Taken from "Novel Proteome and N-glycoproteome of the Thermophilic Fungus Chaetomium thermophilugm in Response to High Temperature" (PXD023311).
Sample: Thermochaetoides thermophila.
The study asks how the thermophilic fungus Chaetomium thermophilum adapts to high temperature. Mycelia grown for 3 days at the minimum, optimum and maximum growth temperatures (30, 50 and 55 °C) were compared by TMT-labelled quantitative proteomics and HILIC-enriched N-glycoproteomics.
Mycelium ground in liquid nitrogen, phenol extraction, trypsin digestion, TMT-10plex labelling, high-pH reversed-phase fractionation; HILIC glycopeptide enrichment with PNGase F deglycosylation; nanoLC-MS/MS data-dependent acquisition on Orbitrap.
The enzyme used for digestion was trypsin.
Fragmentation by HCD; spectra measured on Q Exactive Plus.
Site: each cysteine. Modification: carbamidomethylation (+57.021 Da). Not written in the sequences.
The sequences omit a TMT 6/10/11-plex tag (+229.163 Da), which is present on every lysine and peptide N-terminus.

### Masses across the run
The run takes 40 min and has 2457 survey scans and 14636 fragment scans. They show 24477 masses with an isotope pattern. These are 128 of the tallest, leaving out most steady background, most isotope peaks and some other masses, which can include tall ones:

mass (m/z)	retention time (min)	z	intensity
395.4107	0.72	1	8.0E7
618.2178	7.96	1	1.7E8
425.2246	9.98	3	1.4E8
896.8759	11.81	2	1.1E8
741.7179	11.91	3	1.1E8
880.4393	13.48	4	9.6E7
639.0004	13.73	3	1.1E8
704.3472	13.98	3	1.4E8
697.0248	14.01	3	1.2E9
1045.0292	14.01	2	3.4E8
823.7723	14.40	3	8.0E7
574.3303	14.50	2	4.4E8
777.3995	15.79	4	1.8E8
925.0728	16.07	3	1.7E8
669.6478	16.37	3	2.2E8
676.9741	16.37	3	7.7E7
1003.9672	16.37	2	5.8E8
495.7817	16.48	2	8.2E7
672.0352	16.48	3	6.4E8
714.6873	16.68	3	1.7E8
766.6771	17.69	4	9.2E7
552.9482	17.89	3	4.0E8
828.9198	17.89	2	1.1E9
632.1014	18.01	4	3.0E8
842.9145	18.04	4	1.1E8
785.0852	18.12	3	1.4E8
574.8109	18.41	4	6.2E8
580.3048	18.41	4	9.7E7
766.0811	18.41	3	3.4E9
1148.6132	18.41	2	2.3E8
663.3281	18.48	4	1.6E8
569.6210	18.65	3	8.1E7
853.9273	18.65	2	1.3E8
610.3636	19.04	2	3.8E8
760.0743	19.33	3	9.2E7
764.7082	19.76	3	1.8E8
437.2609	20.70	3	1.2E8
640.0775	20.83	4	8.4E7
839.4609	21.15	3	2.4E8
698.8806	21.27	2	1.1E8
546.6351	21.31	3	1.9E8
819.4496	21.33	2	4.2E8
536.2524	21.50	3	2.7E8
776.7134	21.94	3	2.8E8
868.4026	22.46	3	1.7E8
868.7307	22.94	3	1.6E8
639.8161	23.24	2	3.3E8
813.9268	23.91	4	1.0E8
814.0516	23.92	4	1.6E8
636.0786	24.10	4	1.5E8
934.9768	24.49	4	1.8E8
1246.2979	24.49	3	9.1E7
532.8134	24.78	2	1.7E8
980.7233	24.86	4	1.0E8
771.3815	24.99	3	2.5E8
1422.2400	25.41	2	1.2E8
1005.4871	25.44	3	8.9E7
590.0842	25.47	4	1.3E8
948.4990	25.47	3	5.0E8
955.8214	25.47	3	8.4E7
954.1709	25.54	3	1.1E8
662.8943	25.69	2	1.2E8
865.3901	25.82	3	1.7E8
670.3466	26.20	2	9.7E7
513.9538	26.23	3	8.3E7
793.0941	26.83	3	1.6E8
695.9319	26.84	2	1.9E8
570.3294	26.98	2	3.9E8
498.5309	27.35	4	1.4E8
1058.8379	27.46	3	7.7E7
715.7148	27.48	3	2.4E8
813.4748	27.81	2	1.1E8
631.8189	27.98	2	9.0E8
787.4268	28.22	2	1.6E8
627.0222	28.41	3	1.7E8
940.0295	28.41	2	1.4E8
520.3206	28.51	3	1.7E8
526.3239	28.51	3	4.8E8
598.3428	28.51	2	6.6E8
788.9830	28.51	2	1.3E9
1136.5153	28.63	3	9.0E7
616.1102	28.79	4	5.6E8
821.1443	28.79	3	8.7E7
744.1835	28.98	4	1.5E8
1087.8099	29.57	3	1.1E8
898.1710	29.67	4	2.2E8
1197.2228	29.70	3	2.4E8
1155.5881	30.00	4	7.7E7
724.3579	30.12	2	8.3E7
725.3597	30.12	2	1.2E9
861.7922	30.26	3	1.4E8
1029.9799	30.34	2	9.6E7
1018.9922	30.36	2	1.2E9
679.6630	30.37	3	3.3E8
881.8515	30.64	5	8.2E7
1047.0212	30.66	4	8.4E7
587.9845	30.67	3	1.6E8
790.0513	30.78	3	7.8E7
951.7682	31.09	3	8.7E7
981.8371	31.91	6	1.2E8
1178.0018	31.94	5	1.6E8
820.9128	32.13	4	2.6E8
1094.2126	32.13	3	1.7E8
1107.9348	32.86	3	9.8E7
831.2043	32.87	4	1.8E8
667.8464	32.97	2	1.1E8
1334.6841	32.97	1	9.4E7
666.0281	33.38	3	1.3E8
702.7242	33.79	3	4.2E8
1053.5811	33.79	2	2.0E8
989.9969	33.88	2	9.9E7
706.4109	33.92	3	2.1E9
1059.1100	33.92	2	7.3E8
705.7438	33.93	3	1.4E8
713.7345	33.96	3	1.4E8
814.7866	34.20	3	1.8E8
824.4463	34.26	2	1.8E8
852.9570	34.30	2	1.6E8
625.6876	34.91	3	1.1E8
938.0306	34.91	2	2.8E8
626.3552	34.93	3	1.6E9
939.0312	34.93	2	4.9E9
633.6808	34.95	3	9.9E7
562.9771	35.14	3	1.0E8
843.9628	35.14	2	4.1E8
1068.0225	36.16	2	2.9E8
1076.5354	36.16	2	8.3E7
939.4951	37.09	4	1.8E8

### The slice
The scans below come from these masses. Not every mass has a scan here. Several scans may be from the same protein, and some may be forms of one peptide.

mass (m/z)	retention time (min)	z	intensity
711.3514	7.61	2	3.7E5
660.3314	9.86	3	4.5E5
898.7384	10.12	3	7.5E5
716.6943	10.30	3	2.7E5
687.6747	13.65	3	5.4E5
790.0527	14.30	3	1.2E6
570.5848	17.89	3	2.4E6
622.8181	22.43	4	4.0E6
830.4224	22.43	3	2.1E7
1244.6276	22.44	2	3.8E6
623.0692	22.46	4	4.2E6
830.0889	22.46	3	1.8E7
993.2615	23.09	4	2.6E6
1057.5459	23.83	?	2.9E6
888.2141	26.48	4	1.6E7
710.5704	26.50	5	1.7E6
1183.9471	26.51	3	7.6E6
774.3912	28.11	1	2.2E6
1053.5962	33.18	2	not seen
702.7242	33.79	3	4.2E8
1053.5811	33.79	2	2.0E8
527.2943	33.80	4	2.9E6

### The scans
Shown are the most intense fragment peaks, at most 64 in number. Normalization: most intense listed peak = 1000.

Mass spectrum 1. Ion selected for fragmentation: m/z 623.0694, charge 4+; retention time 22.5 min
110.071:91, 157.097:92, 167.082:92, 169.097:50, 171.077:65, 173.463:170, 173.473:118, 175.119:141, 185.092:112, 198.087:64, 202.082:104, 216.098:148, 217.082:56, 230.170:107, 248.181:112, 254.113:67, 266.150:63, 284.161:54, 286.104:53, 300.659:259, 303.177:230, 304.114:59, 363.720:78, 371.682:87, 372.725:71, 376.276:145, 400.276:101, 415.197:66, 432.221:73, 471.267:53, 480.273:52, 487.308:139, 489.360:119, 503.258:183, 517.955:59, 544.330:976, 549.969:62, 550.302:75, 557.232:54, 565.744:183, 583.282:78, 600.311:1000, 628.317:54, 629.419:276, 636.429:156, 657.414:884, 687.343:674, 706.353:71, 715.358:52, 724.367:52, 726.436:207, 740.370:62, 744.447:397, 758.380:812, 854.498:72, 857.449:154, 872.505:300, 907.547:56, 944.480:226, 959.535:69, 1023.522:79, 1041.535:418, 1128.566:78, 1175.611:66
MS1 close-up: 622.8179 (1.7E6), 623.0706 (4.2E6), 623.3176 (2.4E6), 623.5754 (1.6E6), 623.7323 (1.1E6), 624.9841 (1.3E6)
Call: GLSGLSQSTDANSPSVASPAEQR picked at isotope +1
Match probability: 98%
Fragment assignments: internal-SP-CO 157.097, internal-SP-H2O 167.082, internal-PA 169.097, y1 175.119, internal-SP 185.092, internal-SQ-H2O 198.087, internal-NS 202.082, internal-SQ 216.098, internal-TD 217.082, cleaved tag 230.170, internal-PSV-H2O 266.150, internal-PSV 284.161, internal-STD-H2O 286.104, y5++ 300.659, y2 303.177, internal-STD 304.114, b2 400.276, y3-NH3 415.197, y3 432.221, b3 487.308, y4 503.258, b4 544.330, y5-NH3 583.282, y5 600.311, a5 629.419, b5 657.414, y6 687.343, b6-H2O 726.436, y7-H2O 740.370, b6 744.447, y7 758.380, b7-H2O 854.498, y8 857.449, b7 872.505, y9 944.480, b8 959.535, y10-H2O 1023.522, y10 1041.535, y11 1128.566, b10 1175.611

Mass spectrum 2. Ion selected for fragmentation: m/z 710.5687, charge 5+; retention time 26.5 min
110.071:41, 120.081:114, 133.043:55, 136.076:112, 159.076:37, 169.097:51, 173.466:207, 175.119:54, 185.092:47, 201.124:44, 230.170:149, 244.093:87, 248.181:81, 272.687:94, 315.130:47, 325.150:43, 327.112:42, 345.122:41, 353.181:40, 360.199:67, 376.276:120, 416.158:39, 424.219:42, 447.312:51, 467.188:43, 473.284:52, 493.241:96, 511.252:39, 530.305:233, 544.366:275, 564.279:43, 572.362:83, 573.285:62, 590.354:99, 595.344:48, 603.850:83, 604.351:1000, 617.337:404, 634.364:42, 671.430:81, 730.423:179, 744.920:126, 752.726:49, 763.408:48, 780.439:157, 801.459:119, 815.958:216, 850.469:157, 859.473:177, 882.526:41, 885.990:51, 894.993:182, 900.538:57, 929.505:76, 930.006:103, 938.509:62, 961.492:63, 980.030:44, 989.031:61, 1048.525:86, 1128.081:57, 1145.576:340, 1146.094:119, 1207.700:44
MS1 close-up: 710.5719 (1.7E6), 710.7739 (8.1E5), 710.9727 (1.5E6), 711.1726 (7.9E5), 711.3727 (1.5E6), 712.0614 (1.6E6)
Call: TTTTESKPPSAASASTAGADIPSCALSGLANR
Match probability: 99%
Fragment assignments: imm C(cam) 133.043, internal-SA 159.076, y1 175.119, internal-PS 185.092, internal-LS 201.124, cleaved tag 230.170, internal-GAD 244.093, internal-AGAD 315.130, internal-PSC-H2O 327.112, internal-PSC 345.122, internal-PPSA 353.181, y3 360.199, internal-PSCA 416.158, internal-PPSAA 424.219, y4 473.284, internal-PPSAAS 511.252, y5 530.305, b7-H2O++ 595.344, b7++ 604.351, y6 617.337, b4 634.364, y7 730.423, b10++ 744.920, b5 763.408, b11++ 780.439, y8 801.459, b12++ 815.958, b13-H2O++ 850.469, b13++ 859.473, b14-H2O++ 885.990, b14++ 894.993, b15-H2O++ 929.505, b15-H2O++ isotope 930.006, b15++ 938.509, y9 961.492, b16-H2O++ 980.030, b16++ 989.031, y10 1048.525, y11 1145.576, b20++ 1146.094, b7 1207.700

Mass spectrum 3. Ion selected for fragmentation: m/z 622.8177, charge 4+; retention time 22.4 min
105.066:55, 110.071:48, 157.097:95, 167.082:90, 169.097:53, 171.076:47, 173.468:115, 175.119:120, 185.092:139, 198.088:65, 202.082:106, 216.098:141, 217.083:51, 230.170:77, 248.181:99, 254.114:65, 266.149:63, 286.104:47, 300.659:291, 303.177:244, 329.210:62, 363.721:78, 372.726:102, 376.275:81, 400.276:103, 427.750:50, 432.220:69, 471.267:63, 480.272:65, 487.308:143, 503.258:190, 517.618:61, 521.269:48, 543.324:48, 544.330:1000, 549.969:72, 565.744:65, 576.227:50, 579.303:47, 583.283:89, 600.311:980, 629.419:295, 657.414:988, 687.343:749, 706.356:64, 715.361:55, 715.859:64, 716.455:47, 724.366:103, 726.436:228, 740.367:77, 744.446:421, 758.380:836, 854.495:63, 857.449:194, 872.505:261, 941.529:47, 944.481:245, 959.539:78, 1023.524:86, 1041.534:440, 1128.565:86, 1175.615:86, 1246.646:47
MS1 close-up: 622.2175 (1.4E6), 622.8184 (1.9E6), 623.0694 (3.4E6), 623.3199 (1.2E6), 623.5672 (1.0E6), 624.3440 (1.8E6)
Call: GLSGLSQSTDANSPSVASPAEQR
Match probability: 99%
Fragment assignments: internal-SP-CO 157.097, internal-SP-H2O 167.082, internal-PA 169.097, y1 175.119, internal-SP 185.092, internal-SQ-H2O 198.088, internal-NS 202.082, internal-SQ 216.098, internal-TD 217.083, cleaved tag 230.170, y5++ 300.659, y2 303.177, b2 400.276, y3 432.220, b3 487.308, y4 503.258, y10++ 521.269, b4 544.330, y5-NH3 583.283, y5 600.311, a5 629.419, b5 657.414, y6 687.343, a6 716.455, b6-H2O 726.436, y7-H2O 740.367, b6 744.446, y7 758.380, b7-H2O 854.495, y8 857.449, b7 872.505, b8-H2O 941.529, y9 944.481, b8 959.539, y10-H2O 1023.524, y10 1041.534, y11 1128.565, b10 1175.615, b11 1246.646

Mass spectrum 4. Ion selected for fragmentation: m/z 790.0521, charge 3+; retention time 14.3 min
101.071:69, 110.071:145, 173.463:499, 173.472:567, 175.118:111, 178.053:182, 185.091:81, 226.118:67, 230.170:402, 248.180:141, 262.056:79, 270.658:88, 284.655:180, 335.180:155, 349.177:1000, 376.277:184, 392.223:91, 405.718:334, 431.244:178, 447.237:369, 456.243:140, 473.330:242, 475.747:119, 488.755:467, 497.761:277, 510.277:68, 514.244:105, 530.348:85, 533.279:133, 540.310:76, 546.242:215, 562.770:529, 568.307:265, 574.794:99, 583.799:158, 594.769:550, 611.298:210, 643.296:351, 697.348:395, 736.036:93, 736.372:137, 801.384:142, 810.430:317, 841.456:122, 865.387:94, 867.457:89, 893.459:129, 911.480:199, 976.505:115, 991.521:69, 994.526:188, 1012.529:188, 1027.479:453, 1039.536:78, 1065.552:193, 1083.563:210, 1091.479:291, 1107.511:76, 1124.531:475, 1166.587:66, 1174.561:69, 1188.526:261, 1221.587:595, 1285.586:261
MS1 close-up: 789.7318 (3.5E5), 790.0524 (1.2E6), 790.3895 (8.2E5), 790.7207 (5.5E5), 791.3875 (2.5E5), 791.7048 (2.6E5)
Call: SNHELTTAPPPEGEM(ox)AANTR
Match probability: 99%
Fragment assignments: imm H 110.071, y1 175.118, cleaved tag 230.170, b3++ 284.655, b4++ 349.177, b5++ 405.718, b2 431.244, b6-H2O++ 447.237, b6++ 456.243, b7-H2O++ 497.761, y10-CH4SO++ 514.244, b8-H2O++ 533.279, a3 540.310, y10++ 546.242, y11-CH4SO++ 562.770, b3 568.307, y11++ 594.769, y12-CH4SO++ 611.298, y12++ 643.296, b4 697.348, y8-CH4SO 801.384, b5 810.430, y8 865.387, b6-H2O 893.459, b6 911.480, b7-H2O 994.526, b7 1012.529, y10-CH4SO 1027.479, b8-H2O 1065.552, b8 1083.563, y10 1091.479, y11-CH4SO 1124.531, y11 1188.526, y12-CH4SO 1221.587, y12 1285.586

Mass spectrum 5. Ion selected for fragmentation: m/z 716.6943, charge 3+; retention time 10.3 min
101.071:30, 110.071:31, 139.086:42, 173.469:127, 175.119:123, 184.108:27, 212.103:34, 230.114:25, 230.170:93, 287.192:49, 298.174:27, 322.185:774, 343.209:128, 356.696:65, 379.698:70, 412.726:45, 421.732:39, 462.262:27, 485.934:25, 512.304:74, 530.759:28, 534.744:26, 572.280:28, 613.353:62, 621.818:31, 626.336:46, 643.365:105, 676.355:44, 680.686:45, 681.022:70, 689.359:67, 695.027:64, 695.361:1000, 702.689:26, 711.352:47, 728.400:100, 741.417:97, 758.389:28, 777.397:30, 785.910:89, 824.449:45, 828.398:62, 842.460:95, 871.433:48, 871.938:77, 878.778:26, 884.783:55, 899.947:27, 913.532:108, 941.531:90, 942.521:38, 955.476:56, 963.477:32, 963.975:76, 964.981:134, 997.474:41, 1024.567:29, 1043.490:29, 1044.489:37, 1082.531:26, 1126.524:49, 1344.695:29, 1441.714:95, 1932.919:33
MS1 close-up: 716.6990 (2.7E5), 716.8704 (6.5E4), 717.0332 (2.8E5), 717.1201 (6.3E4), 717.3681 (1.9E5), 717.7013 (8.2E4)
Call: GPQTQTVM(ox)SQSN(deam)GSRPAR
Match probability: 99%
Fragment assignments: imm Q 101.071, y1 175.119, cleaved tag 230.170, b1 287.192, y6++ 322.185, y3 343.209, y7++ 379.698, b3 512.304, y10++ 530.759, b4 613.353, y6-NH3 626.336, y6 643.365, p-CH4SO+++ 695.361, b5 741.417, y7 758.389, b6-H2O 824.449, y8-NH3 828.398, b6 842.460, a7 913.532, b7 941.531, y9-H2O 955.476, b8-CH4SO 1024.567, y10-NH3 1043.490, y10-NH3 isotope 1044.489, b12-CH4SO 1441.714

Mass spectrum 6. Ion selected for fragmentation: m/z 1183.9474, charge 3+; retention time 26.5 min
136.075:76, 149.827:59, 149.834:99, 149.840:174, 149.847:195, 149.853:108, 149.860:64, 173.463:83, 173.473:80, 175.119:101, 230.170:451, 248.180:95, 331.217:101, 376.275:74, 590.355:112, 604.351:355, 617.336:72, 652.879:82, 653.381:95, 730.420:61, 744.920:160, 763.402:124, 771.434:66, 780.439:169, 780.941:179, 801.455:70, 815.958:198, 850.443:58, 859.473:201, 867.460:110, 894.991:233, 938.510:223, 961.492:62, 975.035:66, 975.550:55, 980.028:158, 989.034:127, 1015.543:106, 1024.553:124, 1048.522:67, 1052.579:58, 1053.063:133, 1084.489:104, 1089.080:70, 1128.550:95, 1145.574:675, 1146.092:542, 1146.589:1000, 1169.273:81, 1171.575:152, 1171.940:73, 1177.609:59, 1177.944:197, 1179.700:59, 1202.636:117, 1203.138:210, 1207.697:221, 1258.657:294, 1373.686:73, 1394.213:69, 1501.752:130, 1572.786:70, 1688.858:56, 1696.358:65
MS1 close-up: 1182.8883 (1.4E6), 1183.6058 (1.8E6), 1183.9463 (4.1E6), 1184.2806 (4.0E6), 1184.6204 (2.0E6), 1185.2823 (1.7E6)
Call: TTTTESKPPSAASASTAGADIPSCALSGLANR picked at isotope +1
Match probability: 99%
Fragment assignments: y1 175.119, cleaved tag 230.170, b1 331.217, b7++ 604.351, y6 617.336, b8++ 652.879, b8++ isotope 653.381, y7 730.420, b10++ 744.920, b5 763.402, b11-H2O++ 771.434, b11++ 780.439, b11++ isotope 780.941, y8 801.455, b12++ 815.958, b6 850.443, b13++ 859.473, b14++ 894.991, b15++ 938.510, y9 961.492, b16-H2O++ 980.028, b16++ 989.034, b17-H2O++ 1015.543, b17++ 1024.553, y10 1048.522, b18++ 1053.063, y11-NH3 1128.550, y11 1145.574, b20++ 1146.092, b20++ isotope 1146.589, y25++ 1171.575, p-H2O+++ 1177.609, p-NH3+++ 1177.944, a7 1179.700, b21++ 1202.636, b21++ isotope 1203.138, b7 1207.697, y12 1258.657, y13 1373.686, y15 1501.752, y16 1572.786

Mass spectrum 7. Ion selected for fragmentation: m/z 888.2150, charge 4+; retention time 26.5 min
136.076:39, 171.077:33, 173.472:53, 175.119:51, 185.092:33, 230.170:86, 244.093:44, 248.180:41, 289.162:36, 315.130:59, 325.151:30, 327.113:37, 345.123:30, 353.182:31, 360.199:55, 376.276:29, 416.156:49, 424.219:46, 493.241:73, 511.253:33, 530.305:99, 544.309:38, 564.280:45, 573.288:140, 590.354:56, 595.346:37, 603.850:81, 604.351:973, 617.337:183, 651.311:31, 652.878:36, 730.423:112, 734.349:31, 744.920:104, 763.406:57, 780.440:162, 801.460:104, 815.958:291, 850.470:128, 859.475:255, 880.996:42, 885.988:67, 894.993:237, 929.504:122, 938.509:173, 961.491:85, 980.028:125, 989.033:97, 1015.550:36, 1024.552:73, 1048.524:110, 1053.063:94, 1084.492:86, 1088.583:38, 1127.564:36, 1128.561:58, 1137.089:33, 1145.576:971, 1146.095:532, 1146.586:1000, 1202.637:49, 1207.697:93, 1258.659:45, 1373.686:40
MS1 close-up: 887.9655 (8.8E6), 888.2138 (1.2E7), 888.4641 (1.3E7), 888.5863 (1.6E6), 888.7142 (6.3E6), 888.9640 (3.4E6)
Call: TTTTESKPPSAASASTAGADIPSCALSGLANR picked at isotope +1
Match probability: 99%
Fragment assignments: y1 175.119, internal-PS 185.092, cleaved tag 230.170, internal-GAD 244.093, y2 289.162, internal-AGAD 315.130, internal-PSC-H2O 327.113, internal-PSC 345.123, internal-PPSA 353.182, y3 360.199, internal-PPSAA 424.219, internal-PPSAAS 511.253, y5 530.305, y11++ 573.288, b7-H2O++ 595.346, b7++ 604.351, y6 617.337, b8++ 652.878, y7 730.423, b10++ 744.920, b5 763.406, b11++ 780.440, y8 801.460, b12++ 815.958, b13-H2O++ 850.470, b13++ 859.475, b14-H2O++ 885.988, b14++ 894.993, b15-H2O++ 929.504, b15++ 938.509, y9 961.491, b16-H2O++ 980.028, b16++ 989.033, b17-H2O++ 1015.550, b17++ 1024.552, y10 1048.524, b18++ 1053.063, b19++ 1088.583, y11-H2O 1127.564, y11-H2O isotope 1128.561, b20-H2O++ 1137.089, y11 1145.576, b20++ 1146.095, b20++ isotope 1146.586, b21++ 1202.637, b7 1207.697, y12 1258.659, y13 1373.686

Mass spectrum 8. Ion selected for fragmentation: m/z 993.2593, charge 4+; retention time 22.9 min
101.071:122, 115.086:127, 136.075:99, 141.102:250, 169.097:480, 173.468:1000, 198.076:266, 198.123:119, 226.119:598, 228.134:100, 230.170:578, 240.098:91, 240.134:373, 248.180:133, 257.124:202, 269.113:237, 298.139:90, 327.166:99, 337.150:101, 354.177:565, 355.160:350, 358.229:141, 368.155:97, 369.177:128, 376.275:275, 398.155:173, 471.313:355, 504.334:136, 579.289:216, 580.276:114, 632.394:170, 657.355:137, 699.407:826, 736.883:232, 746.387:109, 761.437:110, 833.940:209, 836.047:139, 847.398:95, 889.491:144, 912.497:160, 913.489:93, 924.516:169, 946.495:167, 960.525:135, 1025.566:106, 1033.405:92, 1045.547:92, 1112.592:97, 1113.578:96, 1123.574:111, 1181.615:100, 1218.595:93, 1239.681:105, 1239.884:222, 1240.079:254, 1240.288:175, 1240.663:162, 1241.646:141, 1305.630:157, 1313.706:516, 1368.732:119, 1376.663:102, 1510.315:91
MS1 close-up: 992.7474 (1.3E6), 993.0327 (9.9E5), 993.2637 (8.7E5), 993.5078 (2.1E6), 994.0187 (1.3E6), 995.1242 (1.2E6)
Call: no reliable match

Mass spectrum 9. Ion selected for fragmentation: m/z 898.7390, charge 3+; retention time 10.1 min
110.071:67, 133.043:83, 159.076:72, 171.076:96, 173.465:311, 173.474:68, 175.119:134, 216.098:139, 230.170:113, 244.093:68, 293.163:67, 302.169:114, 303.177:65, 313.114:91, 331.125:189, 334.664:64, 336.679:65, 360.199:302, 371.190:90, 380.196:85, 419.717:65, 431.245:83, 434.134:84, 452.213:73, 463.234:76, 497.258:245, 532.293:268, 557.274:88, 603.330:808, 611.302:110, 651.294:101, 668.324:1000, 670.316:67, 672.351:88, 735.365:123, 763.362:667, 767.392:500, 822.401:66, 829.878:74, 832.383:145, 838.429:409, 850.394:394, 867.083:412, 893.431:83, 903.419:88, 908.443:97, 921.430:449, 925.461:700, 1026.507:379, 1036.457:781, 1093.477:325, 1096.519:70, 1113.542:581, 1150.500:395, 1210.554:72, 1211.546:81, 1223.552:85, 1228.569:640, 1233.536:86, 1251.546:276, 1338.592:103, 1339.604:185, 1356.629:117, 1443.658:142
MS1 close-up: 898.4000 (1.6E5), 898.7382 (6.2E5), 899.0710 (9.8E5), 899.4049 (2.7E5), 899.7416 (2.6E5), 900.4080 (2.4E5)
Call: SNTACSADGGTSQDSTSAVGNHGQR
Match probability: 99%
Fragment assignments: imm H 110.071, imm C(cam) 133.043, internal-SA 159.076, y1 175.119, internal-NT 216.098, cleaved tag 230.170, internal-QD 244.093, y2 303.177, internal-SQD-H2O 313.114, internal-SQD 331.125, y6++ 334.664, y3 360.199, y8++ 419.717, b2 431.245, internal-CSAD 434.134, y9++ 463.234, y4 497.258, b3 532.293, y11++ 557.274, b4 603.330, y5 611.302, y6-NH3 651.294, y6 668.324, a5 735.365, b5 763.362, y7 767.392, a6 822.401, y17++ 829.878, b6-H2O 832.383, y8 838.429, b6 850.394, a7 893.431, b7-H2O 903.419, b7 921.430, y9 925.461, y10 1026.507, b8 1036.457, b9 1093.477, y11-NH3 1096.519, y11 1113.542, b10 1150.500, y12-H2O 1210.554, y12-NH3 1211.546, a11 1223.552, y12 1228.569, b11-H2O 1233.536, b11 1251.546, b12 1338.592, y13-NH3 1339.604, y13 1356.629, y14 1443.658

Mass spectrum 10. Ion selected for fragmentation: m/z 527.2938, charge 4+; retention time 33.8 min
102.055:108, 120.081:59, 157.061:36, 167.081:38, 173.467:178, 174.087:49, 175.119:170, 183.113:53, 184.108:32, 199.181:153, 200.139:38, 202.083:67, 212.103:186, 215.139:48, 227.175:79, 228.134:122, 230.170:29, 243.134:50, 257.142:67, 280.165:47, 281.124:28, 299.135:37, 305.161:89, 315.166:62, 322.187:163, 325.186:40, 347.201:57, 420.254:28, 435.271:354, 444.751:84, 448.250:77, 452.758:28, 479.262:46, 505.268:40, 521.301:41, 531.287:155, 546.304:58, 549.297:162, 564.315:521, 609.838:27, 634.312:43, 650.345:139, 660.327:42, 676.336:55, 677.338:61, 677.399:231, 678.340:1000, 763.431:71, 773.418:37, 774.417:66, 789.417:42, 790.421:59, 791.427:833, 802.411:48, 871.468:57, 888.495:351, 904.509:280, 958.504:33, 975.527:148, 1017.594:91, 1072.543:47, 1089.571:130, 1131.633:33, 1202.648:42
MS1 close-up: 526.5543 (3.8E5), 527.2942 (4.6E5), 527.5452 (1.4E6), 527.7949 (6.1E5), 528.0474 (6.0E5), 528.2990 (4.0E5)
Call: N(deam)TTELILNSPNIEIFR picked at isotope +2
Match probability: 90%
Fragment assignments: imm E 102.055, imm F 120.081, internal-NS-CO 174.087, y1 175.119, internal-PN-CO 184.108, internal-LI-CO 199.181, internal-LN-CO 200.139, internal-NS 202.083, internal-PN 212.103, internal-EL-CO 215.139, internal-LI 227.175, internal-LN 228.134, cleaved tag 230.170, internal-EL 243.134, internal-NSP-H2O 281.124, internal-NSP 299.135, y2-NH3 305.161, internal-LNS 315.166, y2 322.187, internal-PNI 325.186, y3 435.271, y7++ 444.751, y8-H2O++ 479.262, y4-H2O 546.304, y4 564.315, b4 676.336, b4 isotope 677.338, y5 677.399, b4 2nd isotope 678.340, y6-NH3 774.417, b5 789.417, b5 isotope 790.421, b5 2nd isotope 791.427, y7-NH3 871.468, y7 888.495, y8-NH3 958.504, y8 975.527, y9-NH3 1072.543, y9 1089.571, y10 1202.648

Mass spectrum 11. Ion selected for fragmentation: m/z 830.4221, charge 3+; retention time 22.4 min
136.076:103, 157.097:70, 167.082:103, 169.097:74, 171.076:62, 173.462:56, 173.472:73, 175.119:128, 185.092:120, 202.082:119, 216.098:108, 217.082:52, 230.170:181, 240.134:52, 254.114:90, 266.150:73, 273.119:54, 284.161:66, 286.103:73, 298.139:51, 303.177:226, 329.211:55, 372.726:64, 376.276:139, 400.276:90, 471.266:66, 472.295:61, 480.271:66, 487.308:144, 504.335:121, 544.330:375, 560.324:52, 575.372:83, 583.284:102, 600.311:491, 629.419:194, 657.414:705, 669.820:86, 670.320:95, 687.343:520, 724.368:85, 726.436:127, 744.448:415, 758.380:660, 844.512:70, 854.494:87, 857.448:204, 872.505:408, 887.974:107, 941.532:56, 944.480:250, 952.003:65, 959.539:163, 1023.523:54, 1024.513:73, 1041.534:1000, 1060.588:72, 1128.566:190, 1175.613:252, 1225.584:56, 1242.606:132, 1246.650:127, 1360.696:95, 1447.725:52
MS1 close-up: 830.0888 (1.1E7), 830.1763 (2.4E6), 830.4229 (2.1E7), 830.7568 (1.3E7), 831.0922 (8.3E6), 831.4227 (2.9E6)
Call: GLSGLSQSTDANSPSVASPAEQR picked at isotope +1
Match probability: 99%
Fragment assignments: internal-SP-CO 157.097, internal-SP-H2O 167.082, internal-PA 169.097, y1 175.119, internal-SP 185.092, internal-NS 202.082, internal-SQ 216.098, internal-TD 217.082, cleaved tag 230.170, internal-PSV-H2O 266.150, internal-ANS 273.119, internal-PSV 284.161, internal-PAE 298.139, y2 303.177, b2 400.276, b3 487.308, b4 544.330, y5-NH3 583.284, y5 600.311, a5 629.419, b5 657.414, y6-NH3 670.320, y6 687.343, b6-H2O 726.436, b6 744.448, y7 758.380, a7 844.512, b7-H2O 854.494, y8 857.448, b7 872.505, b8-H2O 941.532, y9 944.480, b8 959.539, y10-H2O 1023.523, y10-NH3 1024.513, y10 1041.534, b9 1060.588, y11 1128.566, b10 1175.613, y12-NH3 1225.584, y12 1242.606, b11 1246.650, b12 1360.696, b13 1447.725

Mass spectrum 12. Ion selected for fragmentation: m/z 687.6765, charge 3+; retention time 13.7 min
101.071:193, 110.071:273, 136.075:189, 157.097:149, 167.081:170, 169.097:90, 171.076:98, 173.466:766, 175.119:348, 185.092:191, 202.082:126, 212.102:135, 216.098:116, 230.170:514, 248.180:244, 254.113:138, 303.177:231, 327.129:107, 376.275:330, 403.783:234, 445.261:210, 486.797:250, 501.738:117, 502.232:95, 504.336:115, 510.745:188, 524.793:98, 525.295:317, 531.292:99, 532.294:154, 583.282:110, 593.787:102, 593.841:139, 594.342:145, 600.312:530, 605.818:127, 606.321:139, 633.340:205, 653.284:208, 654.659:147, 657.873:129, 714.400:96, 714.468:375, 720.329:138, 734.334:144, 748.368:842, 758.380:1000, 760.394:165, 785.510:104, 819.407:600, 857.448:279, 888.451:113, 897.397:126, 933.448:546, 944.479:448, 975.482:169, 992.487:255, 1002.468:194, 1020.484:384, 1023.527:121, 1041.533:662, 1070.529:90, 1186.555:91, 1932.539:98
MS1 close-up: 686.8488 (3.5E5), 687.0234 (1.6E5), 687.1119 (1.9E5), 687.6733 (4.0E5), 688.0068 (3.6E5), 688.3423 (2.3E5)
Compared with scan 3, the neutral mass is about 427.23 Da lighter. Shared peaks include scan 3's y1, y2, y5, y7, y8, y9 and y10. Moved by the same mass: scan 3's b7 to 445.261 (b2 here), b8 to 532.294 (b3 here), b10 to 748.368 (b5 here), b11 to 819.407 (b6 here).
Call: SQSTDANSPSVASPAEQR
Match probability: 99%
Fragment assignments: imm Q 101.071, internal-SP-CO 157.097, internal-SP-H2O 167.081, internal-PA 169.097, y1 175.119, internal-SP 185.092, internal-NS 202.082, internal-QS 216.098, cleaved tag 230.170, y2 303.177, b2 445.261, b3 532.294, y5-NH3 583.282, y5 600.312, b4 633.340, b5 748.368, y7 758.380, b6 819.407, y8 857.448, b7 933.448, y9 944.479, a8 992.487, b8-H2O 1002.468, b8 1020.484, y10-H2O 1023.527, y10 1041.533, b10-H2O 1186.555

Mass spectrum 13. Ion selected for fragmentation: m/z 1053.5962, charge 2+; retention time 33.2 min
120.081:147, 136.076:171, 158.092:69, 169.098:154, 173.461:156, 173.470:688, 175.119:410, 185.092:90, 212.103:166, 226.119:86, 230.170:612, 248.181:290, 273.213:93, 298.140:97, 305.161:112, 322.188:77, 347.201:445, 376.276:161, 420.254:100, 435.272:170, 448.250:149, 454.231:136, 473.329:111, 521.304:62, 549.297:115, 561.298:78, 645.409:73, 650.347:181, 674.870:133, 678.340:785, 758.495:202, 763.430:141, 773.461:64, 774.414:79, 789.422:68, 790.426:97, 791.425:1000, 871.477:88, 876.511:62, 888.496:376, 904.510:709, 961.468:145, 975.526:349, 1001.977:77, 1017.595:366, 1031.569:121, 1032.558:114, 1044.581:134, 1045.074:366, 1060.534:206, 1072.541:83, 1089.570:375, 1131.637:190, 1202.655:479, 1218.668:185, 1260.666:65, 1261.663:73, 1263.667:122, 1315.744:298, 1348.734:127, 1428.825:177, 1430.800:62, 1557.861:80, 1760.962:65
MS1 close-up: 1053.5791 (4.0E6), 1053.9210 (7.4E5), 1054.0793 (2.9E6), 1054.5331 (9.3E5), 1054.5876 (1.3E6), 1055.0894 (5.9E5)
Call: NTTELILNSPNIEIFR picked at isotope +3
Match probability: 65%
Runners-up: N(deam)TTELILNSPNIEIFR picked at isotope +2 (35%)
Either deamidation, or the instrument picked a heavier isotope.
Fragment assignments (top candidate): imm F 120.081, y1-NH3 158.092, y1 175.119, cleaved tag 230.170, y2-NH3 305.161, y2 322.188, y3 435.272, internal-PNIE 454.231, y6-NH3 774.414, y7 888.496, y8 975.526, y9-NH3 1072.541, y9 1089.570, y10 1202.655, y11 1315.744, y12 1428.825, y13 1557.861

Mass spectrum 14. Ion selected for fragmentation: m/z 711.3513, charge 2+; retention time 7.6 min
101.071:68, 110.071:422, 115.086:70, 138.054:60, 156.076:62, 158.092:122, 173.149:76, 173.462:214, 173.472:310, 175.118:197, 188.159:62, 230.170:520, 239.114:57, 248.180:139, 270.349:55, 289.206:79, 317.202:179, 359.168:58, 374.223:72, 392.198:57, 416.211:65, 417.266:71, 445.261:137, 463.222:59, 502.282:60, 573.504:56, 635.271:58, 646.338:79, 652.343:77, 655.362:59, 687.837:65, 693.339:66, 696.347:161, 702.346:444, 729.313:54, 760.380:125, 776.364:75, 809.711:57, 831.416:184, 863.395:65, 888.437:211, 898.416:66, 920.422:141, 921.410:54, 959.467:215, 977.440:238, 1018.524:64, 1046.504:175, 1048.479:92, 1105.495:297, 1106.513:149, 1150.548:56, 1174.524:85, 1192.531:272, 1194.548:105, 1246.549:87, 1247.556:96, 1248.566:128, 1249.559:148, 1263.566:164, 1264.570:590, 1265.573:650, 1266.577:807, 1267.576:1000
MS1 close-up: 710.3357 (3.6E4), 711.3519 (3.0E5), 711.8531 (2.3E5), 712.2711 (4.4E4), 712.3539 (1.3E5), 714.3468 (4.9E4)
Call: SGAGGSGGAGASSGGR
Match probability: 99%
Fragment assignments: y1-NH3 158.092, y1 175.118, cleaved tag 230.170, a1 289.206, b1 317.202, y4-NH3 359.168, b2 374.223, a3 417.266, b3 445.261, y5 463.222, b4 502.282, b6 646.338, p-H2O++ 702.346, b8 760.380, y10 776.364, b9 831.416, y11 863.395, b10 888.437, y12 920.422, b11 959.467, y13 977.440, b12 1046.504, y14 1048.479, y15 1105.495

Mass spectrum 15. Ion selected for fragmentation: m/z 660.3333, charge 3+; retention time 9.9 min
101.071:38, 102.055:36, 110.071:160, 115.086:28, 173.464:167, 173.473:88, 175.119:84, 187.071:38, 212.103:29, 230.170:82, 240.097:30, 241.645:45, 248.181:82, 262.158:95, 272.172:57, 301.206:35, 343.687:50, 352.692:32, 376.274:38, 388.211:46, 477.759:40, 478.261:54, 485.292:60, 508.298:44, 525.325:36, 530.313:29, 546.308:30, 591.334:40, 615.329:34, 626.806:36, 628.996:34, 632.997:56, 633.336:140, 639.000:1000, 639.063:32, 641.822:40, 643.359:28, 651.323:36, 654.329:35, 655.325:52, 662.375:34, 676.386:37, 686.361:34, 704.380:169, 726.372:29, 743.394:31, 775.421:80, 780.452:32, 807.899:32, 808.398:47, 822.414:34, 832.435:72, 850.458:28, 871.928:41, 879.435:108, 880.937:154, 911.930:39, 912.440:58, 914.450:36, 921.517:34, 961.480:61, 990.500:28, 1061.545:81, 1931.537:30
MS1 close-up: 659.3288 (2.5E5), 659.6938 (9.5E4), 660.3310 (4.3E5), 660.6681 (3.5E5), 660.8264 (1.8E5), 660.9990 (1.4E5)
Call: AASSSAAGESSTAM(ox)PRPR
Match probability: 99%
Fragment assignments: imm E 102.055, y1 175.119, cleaved tag 230.170, y2 272.172, b1 301.206, y4-NH3 508.298, y4 525.325, b4 546.308, b5-H2O 615.329, b5 633.336, p-CH4SO+++ 639.000, p-H2O+++ 654.329, y5-NH3 655.325, a6 676.386, b6-H2O 686.361, b6 704.380, y6-NH3 726.372, y6 743.394, b7 775.421, y7-CH4SO 780.452, b8 832.435, y8-NH3 914.450, b9 961.480

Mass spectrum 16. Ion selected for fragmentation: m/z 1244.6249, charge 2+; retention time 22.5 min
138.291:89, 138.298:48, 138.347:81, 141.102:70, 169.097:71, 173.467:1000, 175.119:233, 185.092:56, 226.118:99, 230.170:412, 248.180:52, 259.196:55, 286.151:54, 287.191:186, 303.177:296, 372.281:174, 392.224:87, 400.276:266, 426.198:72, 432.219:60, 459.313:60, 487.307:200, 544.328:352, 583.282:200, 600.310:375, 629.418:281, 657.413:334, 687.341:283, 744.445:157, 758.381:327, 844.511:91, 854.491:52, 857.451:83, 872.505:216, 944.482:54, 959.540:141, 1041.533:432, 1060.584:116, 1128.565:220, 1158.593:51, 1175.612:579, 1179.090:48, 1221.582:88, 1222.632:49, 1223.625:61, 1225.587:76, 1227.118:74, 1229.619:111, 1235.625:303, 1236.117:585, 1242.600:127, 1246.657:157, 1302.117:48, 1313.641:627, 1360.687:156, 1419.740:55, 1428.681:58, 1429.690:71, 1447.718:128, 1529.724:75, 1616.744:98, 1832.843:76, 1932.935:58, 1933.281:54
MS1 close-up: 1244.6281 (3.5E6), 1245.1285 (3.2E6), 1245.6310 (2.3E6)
The same neutral mass as scan 3, at another charge and at about the same time. Recurring here: scan 3's y3, y5, y6, y7, y8, y9, y10 and y11.
Call: GLSGLSQSTDANSPSVASPAEQR
Match probability: 99%
Fragment assignments: internal-PA-CO 141.102, internal-PA 169.097, y1 175.119, internal-SP 185.092, cleaved tag 230.170, a1 259.196, y2-NH3 286.151, b1 287.191, y2 303.177, a2 372.281, b2 400.276, internal-PAEQ 426.198, y3 432.219, a3 459.313, b3 487.307, b4 544.328, y5-NH3 583.282, y5 600.310, a5 629.418, b5 657.413, y6 687.341, b6 744.445, y7 758.381, a7 844.511, b7-H2O 854.491, y8 857.451, b7 872.505, y9 944.482, b8 959.540, y10 1041.533, b9 1060.584, y11 1128.565, b10-NH3 1158.593, b10 1175.612, y12-NH3 1225.587, b11-NH3 1229.619, p-H2O++ 1235.625, p-NH3++ 1236.117, y12 1242.600, b11 1246.657, y13 1313.641, b12 1360.687, y14 1428.681, b13-H2O 1429.690, b13 1447.718, y15 1529.724, y16 1616.744

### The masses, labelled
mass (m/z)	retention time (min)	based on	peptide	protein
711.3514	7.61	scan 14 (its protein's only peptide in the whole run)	SGAGGSGGAGASSGGR	Eukaryotic translation initiation factor 3 subunit F (G0SDJ3) (rests on one peptide)
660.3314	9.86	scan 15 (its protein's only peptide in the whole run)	AASSSAAGESSTAM(ox)PRPR	RING-type E3 ubiquitin transferase (G0SCN1) (rests on one peptide)
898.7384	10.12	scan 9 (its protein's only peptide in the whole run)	SNTACSADGGTSQDSTSAVGNHGQR	BZIP domain-containing protein (G0RZN5) (rests on one peptide)
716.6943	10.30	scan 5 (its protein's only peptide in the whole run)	GPQTQTVM(ox)SQSN(deam)GSRPAR	non-specific serine/threonine protein kinase (G0RYN4) (rests on one peptide)
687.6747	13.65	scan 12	SQSTDANSPSVASPAEQR	Putative translation initiation factor (G0SGE7)
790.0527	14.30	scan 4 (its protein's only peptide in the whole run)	SNHELTTAPPPEGEM(ox)AANTR	cystathionine gamma-synthase (G0SAY7) (rests on one peptide)
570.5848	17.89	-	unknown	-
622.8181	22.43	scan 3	GLSGLSQSTDANSPSVASPAEQR	Putative translation initiation factor (G0SGE7)
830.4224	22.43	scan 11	GLSGLSQSTDANSPSVASPAEQR picked at isotope +1	Putative translation initiation factor (G0SGE7)
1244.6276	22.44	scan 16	GLSGLSQSTDANSPSVASPAEQR	Putative translation initiation factor (G0SGE7)
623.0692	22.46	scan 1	GLSGLSQSTDANSPSVASPAEQR picked at isotope +1	Putative translation initiation factor (G0SGE7)
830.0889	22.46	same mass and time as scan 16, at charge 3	GLSGLSQSTDANSPSVASPAEQR	Putative translation initiation factor (G0SGE7)
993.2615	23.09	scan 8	unknown	-
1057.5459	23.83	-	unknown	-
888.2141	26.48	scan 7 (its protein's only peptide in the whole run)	TTTTESKPPSAASASTAGADIPSCALSGLANR picked at isotope +1	4a-hydroxytetrahydrobiopterin dehydratase (G0S587) (rests on one peptide)
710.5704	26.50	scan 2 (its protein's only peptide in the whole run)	TTTTESKPPSAASASTAGADIPSCALSGLANR	4a-hydroxytetrahydrobiopterin dehydratase (G0S587) (rests on one peptide)
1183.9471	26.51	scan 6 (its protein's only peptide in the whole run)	TTTTESKPPSAASASTAGADIPSCALSGLANR picked at isotope +1	4a-hydroxytetrahydrobiopterin dehydratase (G0S587) (rests on one peptide)
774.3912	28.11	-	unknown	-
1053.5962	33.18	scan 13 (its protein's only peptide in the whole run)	NTTELILNSPNIEIFR picked at isotope +3 (uncertain)	Tyrosinase copper-binding domain-containing protein (G0S2W4) (rests on one peptide)
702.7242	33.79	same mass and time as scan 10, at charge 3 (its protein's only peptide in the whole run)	N(deam)TTELILNSPNIEIFR picked at isotope +2	Tyrosinase copper-binding domain-containing protein (G0S2W4) (rests on one peptide)
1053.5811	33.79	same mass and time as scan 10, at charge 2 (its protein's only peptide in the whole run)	N(deam)TTELILNSPNIEIFR picked at isotope +2	Tyrosinase copper-binding domain-containing protein (G0S2W4) (rests on one peptide)
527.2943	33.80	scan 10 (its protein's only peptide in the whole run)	N(deam)TTELILNSPNIEIFR picked at isotope +2	Tyrosinase copper-binding domain-containing protein (G0S2W4) (rests on one peptide)

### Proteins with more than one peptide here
- Scans 1, 3, 11, 12 and 16: 2 peptides of Putative translation initiation factor (CTHT_0066060, G0SGE7, Chaetomium thermophilum). These scans cover residues 11-33 of its 291 residues.